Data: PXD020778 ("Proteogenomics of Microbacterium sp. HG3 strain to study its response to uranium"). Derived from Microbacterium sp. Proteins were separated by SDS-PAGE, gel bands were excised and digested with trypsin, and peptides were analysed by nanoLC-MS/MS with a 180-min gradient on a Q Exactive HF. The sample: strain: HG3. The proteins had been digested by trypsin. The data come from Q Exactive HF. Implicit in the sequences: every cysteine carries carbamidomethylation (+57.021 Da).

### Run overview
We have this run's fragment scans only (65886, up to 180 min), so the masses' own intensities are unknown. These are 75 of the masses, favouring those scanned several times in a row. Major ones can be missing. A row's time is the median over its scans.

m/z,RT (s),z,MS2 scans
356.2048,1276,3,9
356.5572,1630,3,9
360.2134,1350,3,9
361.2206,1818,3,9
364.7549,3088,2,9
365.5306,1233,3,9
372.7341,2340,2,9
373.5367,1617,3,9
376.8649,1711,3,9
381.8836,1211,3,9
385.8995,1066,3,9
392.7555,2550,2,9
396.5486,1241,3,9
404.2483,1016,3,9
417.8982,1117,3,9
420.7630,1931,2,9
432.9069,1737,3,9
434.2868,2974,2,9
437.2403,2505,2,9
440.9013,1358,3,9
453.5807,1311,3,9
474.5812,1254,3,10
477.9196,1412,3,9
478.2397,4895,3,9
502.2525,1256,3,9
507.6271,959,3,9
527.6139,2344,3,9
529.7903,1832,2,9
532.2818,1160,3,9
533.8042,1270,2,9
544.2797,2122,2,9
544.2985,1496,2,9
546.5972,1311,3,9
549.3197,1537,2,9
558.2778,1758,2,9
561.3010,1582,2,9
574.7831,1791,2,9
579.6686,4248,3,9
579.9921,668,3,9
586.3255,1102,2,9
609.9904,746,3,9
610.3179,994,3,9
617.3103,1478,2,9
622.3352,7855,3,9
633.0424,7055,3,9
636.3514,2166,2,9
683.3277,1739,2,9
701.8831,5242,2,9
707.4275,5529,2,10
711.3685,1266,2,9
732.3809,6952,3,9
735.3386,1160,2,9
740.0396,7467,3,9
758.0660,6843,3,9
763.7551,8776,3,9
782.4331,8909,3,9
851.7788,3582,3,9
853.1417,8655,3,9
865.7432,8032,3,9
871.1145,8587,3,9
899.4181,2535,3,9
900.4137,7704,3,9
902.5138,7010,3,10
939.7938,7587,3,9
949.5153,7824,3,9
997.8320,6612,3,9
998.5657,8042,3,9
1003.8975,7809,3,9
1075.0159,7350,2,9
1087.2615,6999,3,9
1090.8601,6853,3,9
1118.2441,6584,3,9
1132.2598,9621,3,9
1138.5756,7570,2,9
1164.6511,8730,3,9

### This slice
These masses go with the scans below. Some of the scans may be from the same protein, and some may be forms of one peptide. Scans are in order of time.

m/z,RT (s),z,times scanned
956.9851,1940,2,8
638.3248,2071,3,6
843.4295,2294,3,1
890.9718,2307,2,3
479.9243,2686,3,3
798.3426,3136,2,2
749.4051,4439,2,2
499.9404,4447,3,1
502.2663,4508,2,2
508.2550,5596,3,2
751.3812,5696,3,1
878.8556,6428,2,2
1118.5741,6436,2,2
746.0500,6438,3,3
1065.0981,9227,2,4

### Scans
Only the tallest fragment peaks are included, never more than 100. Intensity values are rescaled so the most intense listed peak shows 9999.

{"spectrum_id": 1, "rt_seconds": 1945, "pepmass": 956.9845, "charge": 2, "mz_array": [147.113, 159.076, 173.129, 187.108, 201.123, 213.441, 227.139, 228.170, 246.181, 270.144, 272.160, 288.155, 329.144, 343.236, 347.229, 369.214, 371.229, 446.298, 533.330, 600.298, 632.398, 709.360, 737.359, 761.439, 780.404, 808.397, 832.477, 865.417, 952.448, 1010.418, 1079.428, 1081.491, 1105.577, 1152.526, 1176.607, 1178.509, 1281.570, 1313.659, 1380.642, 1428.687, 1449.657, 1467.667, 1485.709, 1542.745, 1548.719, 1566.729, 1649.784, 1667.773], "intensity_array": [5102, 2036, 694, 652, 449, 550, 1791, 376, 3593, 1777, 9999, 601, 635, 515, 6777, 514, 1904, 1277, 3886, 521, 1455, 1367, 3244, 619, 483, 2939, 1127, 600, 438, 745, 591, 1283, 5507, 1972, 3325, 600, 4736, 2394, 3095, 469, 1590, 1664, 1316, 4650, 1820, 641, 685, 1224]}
Hits:
1. SALVGGDHAGSEAEVSVTVK [99%]
From: Trigger factor (tig, A0AAD3X5Z6, Microbacterium maritypicum)
Assigned peaks:
147.113 → y1+
159.076 → b2+
173.129 → int(VT-CO)
187.108 → int(VS)
201.123 → int(VT)
228.170 → y2-H2O+
246.181 → y2+
270.144 → int(SVT-H2O)
272.160 → b3+
288.155 → int(SVT)
329.144 → int(VGGD)
343.236 → a4+
347.229 → y3+
371.229 → b4+
446.298 → y4+
533.330 → y5+
600.298 → b7+
632.398 → y6+
709.360 → a8+
737.359 → b8+
761.439 → y7+
780.404 → a9+
808.397 → b9+
832.477 → y8+
865.417 → b10+
952.448 → b11+
1081.491 → b12+
1105.577 → y11+
1152.526 → b13+
1176.607 → y12+
1281.570 → b14+
1313.659 → y13+
1380.642 → b15+
1428.687 → y14+
1449.657 → b16-H2O+
1467.667 → b16+
1485.709 → y15+
1542.745 → y16+
1548.719 → b17-H2O+
1566.729 → b17+
1649.784 → b18-H2O+
1667.773 → b18+

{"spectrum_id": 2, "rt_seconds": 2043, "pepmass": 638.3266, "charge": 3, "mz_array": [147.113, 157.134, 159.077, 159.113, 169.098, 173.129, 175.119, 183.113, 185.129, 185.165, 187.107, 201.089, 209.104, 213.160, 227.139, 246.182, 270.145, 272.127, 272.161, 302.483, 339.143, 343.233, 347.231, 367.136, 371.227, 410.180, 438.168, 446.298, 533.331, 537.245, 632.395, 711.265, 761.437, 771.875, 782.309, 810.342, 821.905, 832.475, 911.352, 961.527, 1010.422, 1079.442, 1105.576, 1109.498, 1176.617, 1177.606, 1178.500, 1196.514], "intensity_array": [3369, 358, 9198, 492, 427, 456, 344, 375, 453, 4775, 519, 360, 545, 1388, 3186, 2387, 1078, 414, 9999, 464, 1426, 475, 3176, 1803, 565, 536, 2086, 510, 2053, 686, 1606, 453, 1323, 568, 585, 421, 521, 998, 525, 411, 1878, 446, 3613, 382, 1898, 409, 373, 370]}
The same neutral mass as scan 1, at another charge, but 2 min later. Recurring here: that scan's y3+, y4+, y5+, y6+, y7+, y8+, y11+ and y12+.
Hits:
1. SALVGGDHAGSEAEVSVTVK [99%]
From: Trigger factor (tig, A0AAD3X5Z6, Microbacterium maritypicum)
Assigned peaks:
147.113 → y1+
157.134 → int(AL-CO)
159.077 → b2+
159.113 → int(VS-CO)
169.098 → int(VS-H2O)
185.129 → int(AL)
185.165 → int(LV-CO)
187.107 → int(VS)
201.089 → int(EA)
209.104 → int(HA)
213.160 → int(LV)
246.182 → y2+
272.161 → b3+
343.233 → a4+
347.231 → y3+
367.136 → int(GGDH)
371.227 → b4+
446.298 → y4+
533.331 → y5+
632.395 → y6+
761.437 → y7+
771.875 → y16++
832.475 → y8+
961.527 → y9+
1105.576 → y11+
1176.617 → y12+

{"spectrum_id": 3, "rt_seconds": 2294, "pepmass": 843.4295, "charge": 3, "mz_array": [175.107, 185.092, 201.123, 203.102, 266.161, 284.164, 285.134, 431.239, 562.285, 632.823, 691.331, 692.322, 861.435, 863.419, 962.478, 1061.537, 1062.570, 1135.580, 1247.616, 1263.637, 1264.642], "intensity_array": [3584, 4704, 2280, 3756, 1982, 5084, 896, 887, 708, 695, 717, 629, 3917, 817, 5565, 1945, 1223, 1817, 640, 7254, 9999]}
Hits: no confident match

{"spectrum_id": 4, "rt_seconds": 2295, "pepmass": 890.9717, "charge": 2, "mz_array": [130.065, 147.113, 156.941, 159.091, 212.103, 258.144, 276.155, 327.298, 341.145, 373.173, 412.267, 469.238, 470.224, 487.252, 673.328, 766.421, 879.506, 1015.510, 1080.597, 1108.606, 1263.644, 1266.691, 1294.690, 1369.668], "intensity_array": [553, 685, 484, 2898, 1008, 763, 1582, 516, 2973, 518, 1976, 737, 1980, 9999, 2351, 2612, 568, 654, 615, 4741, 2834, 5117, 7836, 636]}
Hits:
1. VVGRPAADITQWPNEK [90%]
From: Trigger factor (tig, A0AAD3X5Z6, Microbacterium maritypicum)
Assigned peaks:
147.113 → y1+
159.091 → W immonium
212.103 → int(PN)
258.144 → y2-H2O+
276.155 → y2+
341.145 → int(PNE)
373.173 → y3-NH3+
412.267 → b4+
469.238 → y4-H2O+
470.224 → y4-NH3+
487.252 → y4+
673.328 → y5+
766.421 → b8+
879.506 → b9+
1015.510 → y8+
1108.606 → b11+
1266.691 → a12+
1294.690 → b12+
1369.668 → y12+

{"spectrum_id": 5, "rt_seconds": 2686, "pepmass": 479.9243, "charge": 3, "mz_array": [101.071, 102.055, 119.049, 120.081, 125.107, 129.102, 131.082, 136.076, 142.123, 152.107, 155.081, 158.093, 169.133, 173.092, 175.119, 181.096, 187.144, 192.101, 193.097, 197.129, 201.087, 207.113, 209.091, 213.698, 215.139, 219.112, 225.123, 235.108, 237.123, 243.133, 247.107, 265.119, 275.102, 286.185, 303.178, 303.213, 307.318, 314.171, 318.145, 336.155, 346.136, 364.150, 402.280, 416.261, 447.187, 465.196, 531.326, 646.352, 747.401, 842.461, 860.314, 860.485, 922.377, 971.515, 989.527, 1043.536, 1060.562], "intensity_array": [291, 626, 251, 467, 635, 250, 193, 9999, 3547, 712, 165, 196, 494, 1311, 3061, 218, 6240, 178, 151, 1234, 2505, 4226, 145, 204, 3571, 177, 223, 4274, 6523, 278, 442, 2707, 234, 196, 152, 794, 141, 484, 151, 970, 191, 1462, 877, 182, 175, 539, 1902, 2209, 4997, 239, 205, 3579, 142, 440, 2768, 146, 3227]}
Hits:
1. ITYAELTDEVKR [99%]
From: Acetyl-coenzyme A synthetase (acs, A0AAJ5V8X6, Microbacterium maritypicum)
Assigned peaks:
102.055 → E immonium
136.076 → Y immonium
158.093 → y1-NH3+
173.092 → int(AE-CO)
175.119 → y1+
187.144 → a2+
197.129 → b2-H2O+
201.087 → int(AE)
207.113 → int(YA-CO)
215.139 → b2+
225.123 → int(EL-H2O)
235.108 → int(YA)
237.123 → int(TY-CO)
243.133 → int(EL)
247.107 → int(TY-H2O)
265.119 → int(TY)
286.185 → y2-NH3+
303.213 → y2+
314.171 → int(AEL)
318.145 → int(TYA-H2O)
336.155 → int(TYA)
364.150 → int(YAE)
402.280 → y3+
465.196 → int(TYAE)
531.326 → y4+
646.352 → y5+
747.401 → y6+
860.485 → y7+
971.515 → y8-H2O+
989.527 → y8+
1043.536 → y9-NH3+
1060.562 → y9+

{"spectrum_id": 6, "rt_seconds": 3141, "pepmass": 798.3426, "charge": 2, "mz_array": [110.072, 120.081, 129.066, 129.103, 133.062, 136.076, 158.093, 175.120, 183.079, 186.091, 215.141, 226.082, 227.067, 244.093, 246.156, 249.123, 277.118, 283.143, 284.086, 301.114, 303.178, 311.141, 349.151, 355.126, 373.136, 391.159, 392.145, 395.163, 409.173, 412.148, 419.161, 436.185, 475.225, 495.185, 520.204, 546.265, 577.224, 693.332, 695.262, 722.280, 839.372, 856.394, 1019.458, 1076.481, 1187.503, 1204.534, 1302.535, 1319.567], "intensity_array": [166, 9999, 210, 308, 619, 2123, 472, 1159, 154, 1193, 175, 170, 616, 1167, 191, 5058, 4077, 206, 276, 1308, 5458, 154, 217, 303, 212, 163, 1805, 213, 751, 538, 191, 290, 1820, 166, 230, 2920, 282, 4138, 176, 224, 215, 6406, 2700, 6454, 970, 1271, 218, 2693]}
Hits:
1. FEDQGYYFAGDGAR [99%]
From: Acetyl-coenzyme A synthetase (acs, A0AAJ5V8X6, Microbacterium maritypicum)
Assigned peaks:
120.081 → F immonium
129.066 → int(AG)
136.076 → Y immonium
158.093 → y1-NH3+
175.120 → y1+
244.093 → int(DQ)
246.156 → y2+
249.123 → a2+
277.118 → b2+
283.143 → int(YF-CO)
301.114 → int(DQG)
303.178 → y3+
311.141 → int(YF)
349.151 → int(QGY)
355.126 → int(EDQ-H2O)
373.136 → int(EDQ)
391.159 → int(FAGD)
392.145 → b3+
475.225 → y5+
520.204 → b4+
546.265 → y6+
577.224 → b5+
693.332 → y7+
722.280 → b6-H2O+
839.372 → y8-NH3+
856.394 → y8+
1019.458 → y9+
1076.481 → y10+
1187.503 → y11-NH3+
1204.534 → y11+
1302.535 → y12-NH3+
1319.567 → y12+

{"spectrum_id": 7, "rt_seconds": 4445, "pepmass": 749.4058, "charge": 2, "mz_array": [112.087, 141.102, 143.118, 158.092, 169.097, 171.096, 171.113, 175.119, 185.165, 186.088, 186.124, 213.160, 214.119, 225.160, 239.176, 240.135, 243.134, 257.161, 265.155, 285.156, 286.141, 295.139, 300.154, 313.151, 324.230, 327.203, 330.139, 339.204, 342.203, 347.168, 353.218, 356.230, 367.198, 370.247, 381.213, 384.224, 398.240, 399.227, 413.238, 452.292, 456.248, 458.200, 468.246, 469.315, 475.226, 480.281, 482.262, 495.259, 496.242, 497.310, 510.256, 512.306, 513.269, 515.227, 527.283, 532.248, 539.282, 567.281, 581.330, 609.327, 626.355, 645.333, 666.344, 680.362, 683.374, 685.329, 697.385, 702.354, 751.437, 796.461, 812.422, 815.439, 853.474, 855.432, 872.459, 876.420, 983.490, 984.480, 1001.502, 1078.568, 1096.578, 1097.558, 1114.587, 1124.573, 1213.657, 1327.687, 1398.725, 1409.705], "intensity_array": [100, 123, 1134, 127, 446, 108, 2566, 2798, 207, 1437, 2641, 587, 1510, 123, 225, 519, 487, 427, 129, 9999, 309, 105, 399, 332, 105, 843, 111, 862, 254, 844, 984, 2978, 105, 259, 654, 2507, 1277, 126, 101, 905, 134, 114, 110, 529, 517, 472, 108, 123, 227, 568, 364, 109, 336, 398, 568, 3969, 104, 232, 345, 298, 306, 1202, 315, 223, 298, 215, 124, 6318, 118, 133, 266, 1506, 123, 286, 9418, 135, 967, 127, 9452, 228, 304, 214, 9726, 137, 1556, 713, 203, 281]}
Hits:
1. VANVLEGLGIGQGDR [99%]
From: Acetyl-coenzyme A synthetase (acs, A0AAJ5V8X6, Microbacterium maritypicum)
Assigned peaks:
112.087 → R-NH3 immonium
143.118 → a2+
158.092 → y1-NH3+
171.113 → b2+
175.119 → y1+
185.165 → int(VL-CO)
186.088 → int(AN)
186.124 → int(NV-CO)
213.160 → int(VL)
214.119 → int(NV)
243.134 → int(LE)
257.161 → a3+
285.156 → b3+
300.154 → int(LEG)
327.203 → int(NVL)
330.139 → y3-NH3+
342.203 → int(VLE)
347.168 → y3+
356.230 → a4+
367.198 → b4-NH3+
384.224 → b4+
398.240 → int(ANVL)
399.227 → int(VLEG)
413.238 → int(LEGL)
456.248 → int(NVLE)
458.200 → y4-NH3+
469.315 → a5+
475.226 → y4+
480.281 → b5-NH3+
497.310 → b5+
515.227 → y5-NH3+
532.248 → y5+
609.327 → b6-NH3+
626.355 → b6+
645.333 → y6+
666.344 → b7-NH3+
683.374 → b7+
685.329 → y7-NH3+
702.354 → y7+
796.461 → b8+
815.439 → y8+
853.474 → b9+
855.432 → y9-NH3+
872.459 → y9+
983.490 → y10-H2O+
984.480 → y10-NH3+
1001.502 → y10+
1096.578 → y11-H2O+
1097.558 → y11-NH3+
1114.587 → y11+
1213.657 → y12+
1327.687 → y13+
1398.725 → y14+

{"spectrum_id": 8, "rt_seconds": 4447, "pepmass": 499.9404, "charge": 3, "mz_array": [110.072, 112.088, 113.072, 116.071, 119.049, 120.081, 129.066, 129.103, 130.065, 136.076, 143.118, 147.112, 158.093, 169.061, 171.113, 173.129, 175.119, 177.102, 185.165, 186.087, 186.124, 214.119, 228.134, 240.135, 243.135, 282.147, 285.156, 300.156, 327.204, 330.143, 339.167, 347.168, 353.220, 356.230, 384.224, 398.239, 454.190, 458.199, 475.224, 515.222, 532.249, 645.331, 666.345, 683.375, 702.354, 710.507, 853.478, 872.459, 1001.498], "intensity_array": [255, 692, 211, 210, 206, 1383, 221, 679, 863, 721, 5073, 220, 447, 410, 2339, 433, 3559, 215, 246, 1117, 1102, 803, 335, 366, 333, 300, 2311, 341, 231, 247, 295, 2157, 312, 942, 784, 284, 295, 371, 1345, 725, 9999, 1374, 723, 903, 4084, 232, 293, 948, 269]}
Same neutral mass as scan 7, at another charge and at about the same time. Recurring here: scan 7's y1+, y3+, y4+, y5+, y6+, y7+, y9+ and y10+.
Hits:
1. VANVLEGLGIGQGDR [99%]
From: Acetyl-coenzyme A synthetase (acs, A0AAJ5V8X6, Microbacterium maritypicum)
Assigned peaks:
112.088 → R-NH3 immonium
143.118 → a2+
158.093 → y1-NH3+
171.113 → b2+
175.119 → y1+
186.087 → int(AN)
186.124 → int(NV-CO)
214.119 → int(NV)
228.134 → int(GLG)
243.135 → int(LE)
282.147 → int(LEG-H2O)
285.156 → b3+
300.156 → int(LEG)
327.204 → int(NVL)
330.143 → y3-NH3+
347.168 → y3+
356.230 → a4+
384.224 → b4+
398.239 → int(ANVL)
458.199 → y4-NH3+
475.224 → y4+
515.222 → y5-NH3+
532.249 → y5+
645.331 → y6+
666.345 → b7-NH3+
683.375 → b7+
702.354 → y7+
853.478 → b9+
872.459 → y9+
1001.498 → y10+

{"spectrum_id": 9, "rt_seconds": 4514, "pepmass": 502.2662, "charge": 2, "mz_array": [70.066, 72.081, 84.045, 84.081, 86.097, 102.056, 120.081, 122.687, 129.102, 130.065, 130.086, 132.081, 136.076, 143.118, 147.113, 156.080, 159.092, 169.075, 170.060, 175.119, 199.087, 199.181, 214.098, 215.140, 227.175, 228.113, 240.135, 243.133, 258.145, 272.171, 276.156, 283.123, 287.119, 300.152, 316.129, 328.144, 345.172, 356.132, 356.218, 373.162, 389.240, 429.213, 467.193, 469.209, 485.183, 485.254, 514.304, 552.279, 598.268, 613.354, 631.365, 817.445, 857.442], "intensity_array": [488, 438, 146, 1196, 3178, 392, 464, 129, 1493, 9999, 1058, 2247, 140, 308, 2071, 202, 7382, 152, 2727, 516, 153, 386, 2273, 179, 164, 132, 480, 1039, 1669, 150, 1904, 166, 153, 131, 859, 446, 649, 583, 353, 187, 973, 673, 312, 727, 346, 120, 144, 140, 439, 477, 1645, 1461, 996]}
Hits:
1. WWELIEK [50%]
2. WWEIIEK [50%]
From: Acetyl-coenzyme A synthetase (acs, A0AAJ5V8X6, Microbacterium maritypicum)
Assigned peaks, taking the likeliest candidate:
84.045 → E-H2O immonium
84.081 → K-NH3 immonium
86.097 → L/I immonium
102.056 → E immonium
129.102 → y1-H2O+
130.086 → y1-NH3+
147.113 → y1+
159.092 → W immonium
199.181 → int(LI-CO)
215.140 → int(EL-CO)
227.175 → int(LI)
243.133 → int(EL)
258.145 → y2-H2O+
276.156 → y2+
316.129 → int(WE)
345.172 → a2+
356.218 → int(ELI)
373.162 → b2+
389.240 → y3+
429.213 → int(WEL)
613.354 → y5-H2O+
631.365 → y5+
817.445 → y6+

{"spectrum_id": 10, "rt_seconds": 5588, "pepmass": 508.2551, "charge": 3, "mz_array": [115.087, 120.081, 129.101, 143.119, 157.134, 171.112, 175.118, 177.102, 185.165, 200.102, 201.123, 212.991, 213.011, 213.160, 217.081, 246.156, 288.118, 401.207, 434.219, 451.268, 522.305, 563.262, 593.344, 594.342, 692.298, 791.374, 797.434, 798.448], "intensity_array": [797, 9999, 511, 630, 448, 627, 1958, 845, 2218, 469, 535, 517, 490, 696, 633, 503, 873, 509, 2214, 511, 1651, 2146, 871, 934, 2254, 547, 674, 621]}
Hits:
1. TDAILFAVEEGMAR [99%]
Assigned peaks:
120.081 → F immonium
143.119 → int(AV-CO)
171.112 → int(AV)
175.118 → y1+
217.081 → b2+
246.156 → y2+
288.118 → b3+
401.207 → b4+
434.219 → y4+
563.262 → y5+
692.298 → y6+
791.374 → y7+
Probably co-isolated: VLVAQAAAGFAAYLR/3 at m/z 507.62, with b2+ 213.160, y3+ 451.268, y4+ 522.305, y5+ 593.344, y7+ 797.434

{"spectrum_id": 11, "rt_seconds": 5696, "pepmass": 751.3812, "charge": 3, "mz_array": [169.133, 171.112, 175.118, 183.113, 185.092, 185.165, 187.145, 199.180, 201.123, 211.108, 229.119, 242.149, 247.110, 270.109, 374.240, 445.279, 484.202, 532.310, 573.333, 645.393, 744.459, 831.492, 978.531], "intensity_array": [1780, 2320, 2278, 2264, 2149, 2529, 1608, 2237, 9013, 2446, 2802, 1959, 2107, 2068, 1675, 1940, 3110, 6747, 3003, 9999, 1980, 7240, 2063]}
Hits:
1. EVGDTTTLADTAVM[Oxidation]SVISAQVK [90%]
From: a variant or close relative of Acetyl-coenzyme A synthetase (acs, A0AAJ5V8X6, Microbacterium maritypicum)
Assigned peaks:
171.112 → int(AV)
201.123 → a2+
211.108 → b2-H2O+
229.119 → b2+
247.110 → int(VM[Oxidation])
374.240 → y3+
445.279 → y4+
484.202 → b5-H2O+
532.310 → y5+
645.393 → y6+
744.459 → y7+
831.492 → y8+
978.531 → y9+

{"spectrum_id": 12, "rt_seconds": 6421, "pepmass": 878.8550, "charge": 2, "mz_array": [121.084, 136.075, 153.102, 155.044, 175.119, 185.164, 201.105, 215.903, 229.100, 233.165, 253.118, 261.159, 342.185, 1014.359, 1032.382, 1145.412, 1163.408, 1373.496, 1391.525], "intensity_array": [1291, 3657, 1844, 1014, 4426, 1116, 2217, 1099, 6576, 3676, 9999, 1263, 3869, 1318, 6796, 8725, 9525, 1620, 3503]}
Hits:
1. LGTGGADDDDDMPMIFS [90%]
Assigned peaks:
153.102 → b2-H2O+
201.105 → int(MP-CO)
229.100 → int(MP)
233.165 → int(IF-CO)
253.118 → y2+
261.159 → int(IF)
342.185 → int(PMI)
1014.359 → b11-H2O+
1032.382 → b11+
1145.412 → b12-H2O+
1163.408 → b12+
1373.496 → b14-H2O+
1391.525 → b14+

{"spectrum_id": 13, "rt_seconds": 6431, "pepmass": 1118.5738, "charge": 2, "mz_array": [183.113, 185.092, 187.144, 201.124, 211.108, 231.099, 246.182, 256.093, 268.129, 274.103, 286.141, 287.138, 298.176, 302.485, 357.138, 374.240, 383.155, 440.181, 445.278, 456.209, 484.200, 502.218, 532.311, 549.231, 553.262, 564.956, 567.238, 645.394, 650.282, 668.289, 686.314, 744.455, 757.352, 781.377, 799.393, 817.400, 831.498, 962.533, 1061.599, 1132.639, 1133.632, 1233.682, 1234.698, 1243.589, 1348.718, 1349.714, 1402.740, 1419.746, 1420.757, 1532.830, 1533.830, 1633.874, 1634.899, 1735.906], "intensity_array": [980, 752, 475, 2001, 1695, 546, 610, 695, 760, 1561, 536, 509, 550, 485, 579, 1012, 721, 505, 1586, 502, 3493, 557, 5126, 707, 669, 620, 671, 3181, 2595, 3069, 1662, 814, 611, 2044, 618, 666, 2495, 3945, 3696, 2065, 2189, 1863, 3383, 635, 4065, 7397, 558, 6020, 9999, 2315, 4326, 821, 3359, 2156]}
Relative to scan 11, this peptide measures about 15.99 Da lighter. Shared peaks include that scan's y3+, y4+, y5+, y6+, y7+ and y8+. Moved by the same mass: that scan's y9+ to 962.533.
Hits:
1. EVGDTTTLADTAVMSVISAQVK [99%]
From: a variant or close relative of Acetyl-coenzyme A synthetase (acs, A0AAJ5V8X6, Microbacterium maritypicum)
Assigned peaks:
201.124 → a2+
211.108 → b2-H2O+
246.182 → y2+
256.093 → int(GDT-H2O)
268.129 → b3-H2O+
274.103 → int(GDT)
286.141 → b3+
374.240 → y3+
383.155 → b4-H2O+
445.278 → y4+
484.200 → b5-H2O+
502.218 → b5+
532.311 → y5+
645.394 → y6+
744.455 → y7+
799.393 → b8-H2O+
817.400 → b8+
831.498 → y8+
962.533 → y9+
1061.599 → y10+
1132.639 → y11+
1233.682 → y12+
1348.718 → y13+
1402.740 → y14-NH3+
1419.746 → y14+
1420.757 → y14+ isotope
1532.830 → y15+
1633.874 → y16+

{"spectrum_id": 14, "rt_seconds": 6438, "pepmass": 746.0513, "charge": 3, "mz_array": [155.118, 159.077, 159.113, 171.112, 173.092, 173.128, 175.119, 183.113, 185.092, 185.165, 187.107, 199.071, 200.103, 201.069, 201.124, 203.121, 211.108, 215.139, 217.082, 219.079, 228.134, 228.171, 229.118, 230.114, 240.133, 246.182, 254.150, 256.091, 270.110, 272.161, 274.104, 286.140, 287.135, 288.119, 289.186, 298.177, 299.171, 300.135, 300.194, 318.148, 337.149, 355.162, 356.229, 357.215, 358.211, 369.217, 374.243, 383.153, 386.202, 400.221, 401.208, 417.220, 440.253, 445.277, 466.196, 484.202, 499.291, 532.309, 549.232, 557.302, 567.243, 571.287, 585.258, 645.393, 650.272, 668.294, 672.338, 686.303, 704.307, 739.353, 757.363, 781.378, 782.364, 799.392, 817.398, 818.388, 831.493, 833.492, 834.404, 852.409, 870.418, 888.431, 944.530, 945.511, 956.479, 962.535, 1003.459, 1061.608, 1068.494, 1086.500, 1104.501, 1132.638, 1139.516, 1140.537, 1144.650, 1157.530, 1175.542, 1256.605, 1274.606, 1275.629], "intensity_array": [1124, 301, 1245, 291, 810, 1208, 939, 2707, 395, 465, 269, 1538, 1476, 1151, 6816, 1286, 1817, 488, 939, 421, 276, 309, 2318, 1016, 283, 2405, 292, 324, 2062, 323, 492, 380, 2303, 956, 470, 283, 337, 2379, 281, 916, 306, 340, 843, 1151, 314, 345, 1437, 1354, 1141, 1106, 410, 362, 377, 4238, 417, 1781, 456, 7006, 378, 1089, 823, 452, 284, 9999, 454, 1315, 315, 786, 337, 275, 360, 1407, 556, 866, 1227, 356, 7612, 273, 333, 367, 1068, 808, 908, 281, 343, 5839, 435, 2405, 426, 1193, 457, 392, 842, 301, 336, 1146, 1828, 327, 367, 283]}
The same neutral mass as scan 13, in a different charge state and at about the same time. Recurring here: that scan's y3+, y4+, y5+, y6+, y8+, y9+, y10+ and y11+.
Hits:
1. EVGDTTTLADTAVMSVISAQVK [99%]
From: a variant or close relative of Acetyl-coenzyme A synthetase (acs, A0AAJ5V8X6, Microbacterium maritypicum)
Assigned peaks:
159.077 → int(SA)
159.113 → int(SV-CO)
171.112 → int(AV)
173.092 → int(TA)
187.107 → int(SV)
199.071 → int(DT-H2O)
200.103 → int(AQ)
201.069 → int(MS-H2O)
201.124 → a2+
211.108 → b2-H2O+
215.139 → int(TL)
217.082 → int(DT)
219.079 → int(MS)
228.134 → int(QV)
228.171 → y2-H2O+
229.118 → b2+
246.182 → y2+
254.150 → int(TAV-H2O)
256.091 → int(GDT-H2O)
270.110 → int(ADT-H2O)
272.161 → int(TAV)
274.104 → int(GDT)
286.140 → b3+
287.135 → int(SAQ)
288.119 → int(ADT)
299.171 → int(AQV)
300.135 → int(VMS-H2O)
300.194 → int(SVI)
318.148 → int(VMS)
356.229 → y3-H2O+
357.215 → y3-NH3+
374.243 → y3+
383.153 → b4-H2O+
386.202 → int(SAQV)
400.221 → int(ISAQ)
417.220 → int(VMSV)
445.277 → y4+
484.202 → b5-H2O+
532.309 → y5+
585.258 → b6-H2O+
645.393 → y6+
686.303 → b7-H2O+
704.307 → b7+
817.398 → b8+
831.493 → y8+
870.418 → b9-H2O+
888.431 → b9+
944.530 → y9-H2O+
945.511 → y9-NH3+
962.535 → y9+
1003.459 → b10+
1061.608 → y10+
1086.500 → b11-H2O+
1104.501 → b11+
1132.638 → y11+
1157.530 → b12-H2O+
1175.542 → b12+
1256.605 → b13-H2O+
1274.606 → b13+

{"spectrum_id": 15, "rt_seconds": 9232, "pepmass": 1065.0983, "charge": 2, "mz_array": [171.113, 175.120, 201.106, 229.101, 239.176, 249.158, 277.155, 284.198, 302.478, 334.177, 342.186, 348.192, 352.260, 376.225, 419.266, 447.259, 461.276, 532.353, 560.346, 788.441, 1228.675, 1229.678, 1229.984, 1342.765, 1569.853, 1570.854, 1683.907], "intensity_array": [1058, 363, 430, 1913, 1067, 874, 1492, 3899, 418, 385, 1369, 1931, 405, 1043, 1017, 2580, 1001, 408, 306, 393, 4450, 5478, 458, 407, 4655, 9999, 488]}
Hits:
1. VAIYLPMIPEAIASMLAVAR [65%]
2. VALYLPMIPEAIASMLAVAR [20%]
From: Acetyl-coenzyme A synthetase (acs, A0AAJ5V8X6, Microbacterium maritypicum)
Assigned peaks, taking the likeliest candidate:
171.113 → b2+
175.120 → y1+
284.198 → b3+
342.186 → int(LPM)
348.192 → int(AIY)
419.266 → a4+
447.259 → b4+
461.276 → int(AIYL)
532.353 → a5+
560.346 → b5+
788.441 → b7+
1228.675 → y12+
1229.678 → y12+ isotope
1569.853 → y15+

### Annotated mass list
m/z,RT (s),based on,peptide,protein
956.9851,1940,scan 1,SALVGGDHAGSEAEVSVTVK,tig
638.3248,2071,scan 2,SALVGGDHAGSEAEVSVTVK,tig
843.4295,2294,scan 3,unassigned,-
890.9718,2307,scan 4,VVGRPAADITQWPNEK,tig
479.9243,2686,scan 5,ITYAELTDEVKR,acs
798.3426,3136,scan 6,FEDQGYYFAGDGAR,acs
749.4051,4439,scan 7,VANVLEGLGIGQGDR,acs
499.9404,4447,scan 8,VANVLEGLGIGQGDR,acs
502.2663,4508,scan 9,WWELIEK (I or L uncertain),acs
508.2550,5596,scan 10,TDAILFAVEEGMAR,-
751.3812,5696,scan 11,EVGDTTTLADTAVM[Oxidation]SVISAQVK,a variant or close relative of acs
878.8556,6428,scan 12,LGTGGADDDDDMPMIFS,-
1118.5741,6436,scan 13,EVGDTTTLADTAVMSVISAQVK,a variant or close relative of acs
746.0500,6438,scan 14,EVGDTTTLADTAVMSVISAQVK,a variant or close relative of acs
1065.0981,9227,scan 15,VAIYLPMIPEAIASMLAVAR (I or L uncertain),acs

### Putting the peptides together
- Scans 1, 2 and 4: 2 peptides of Trigger factor (tig, A0AAD3X5Z6, Microbacterium maritypicum). These scans cover residues 88-103 and 219-238 of its 489 residues.
- Scans 5, 6, 7, 8, 9, 11, 13, 14 and 15: 6 peptides of Acetyl-coenzyme A synthetase (acs, A0AAJ5V8X6, Microbacterium maritypicum) or of its close relatives.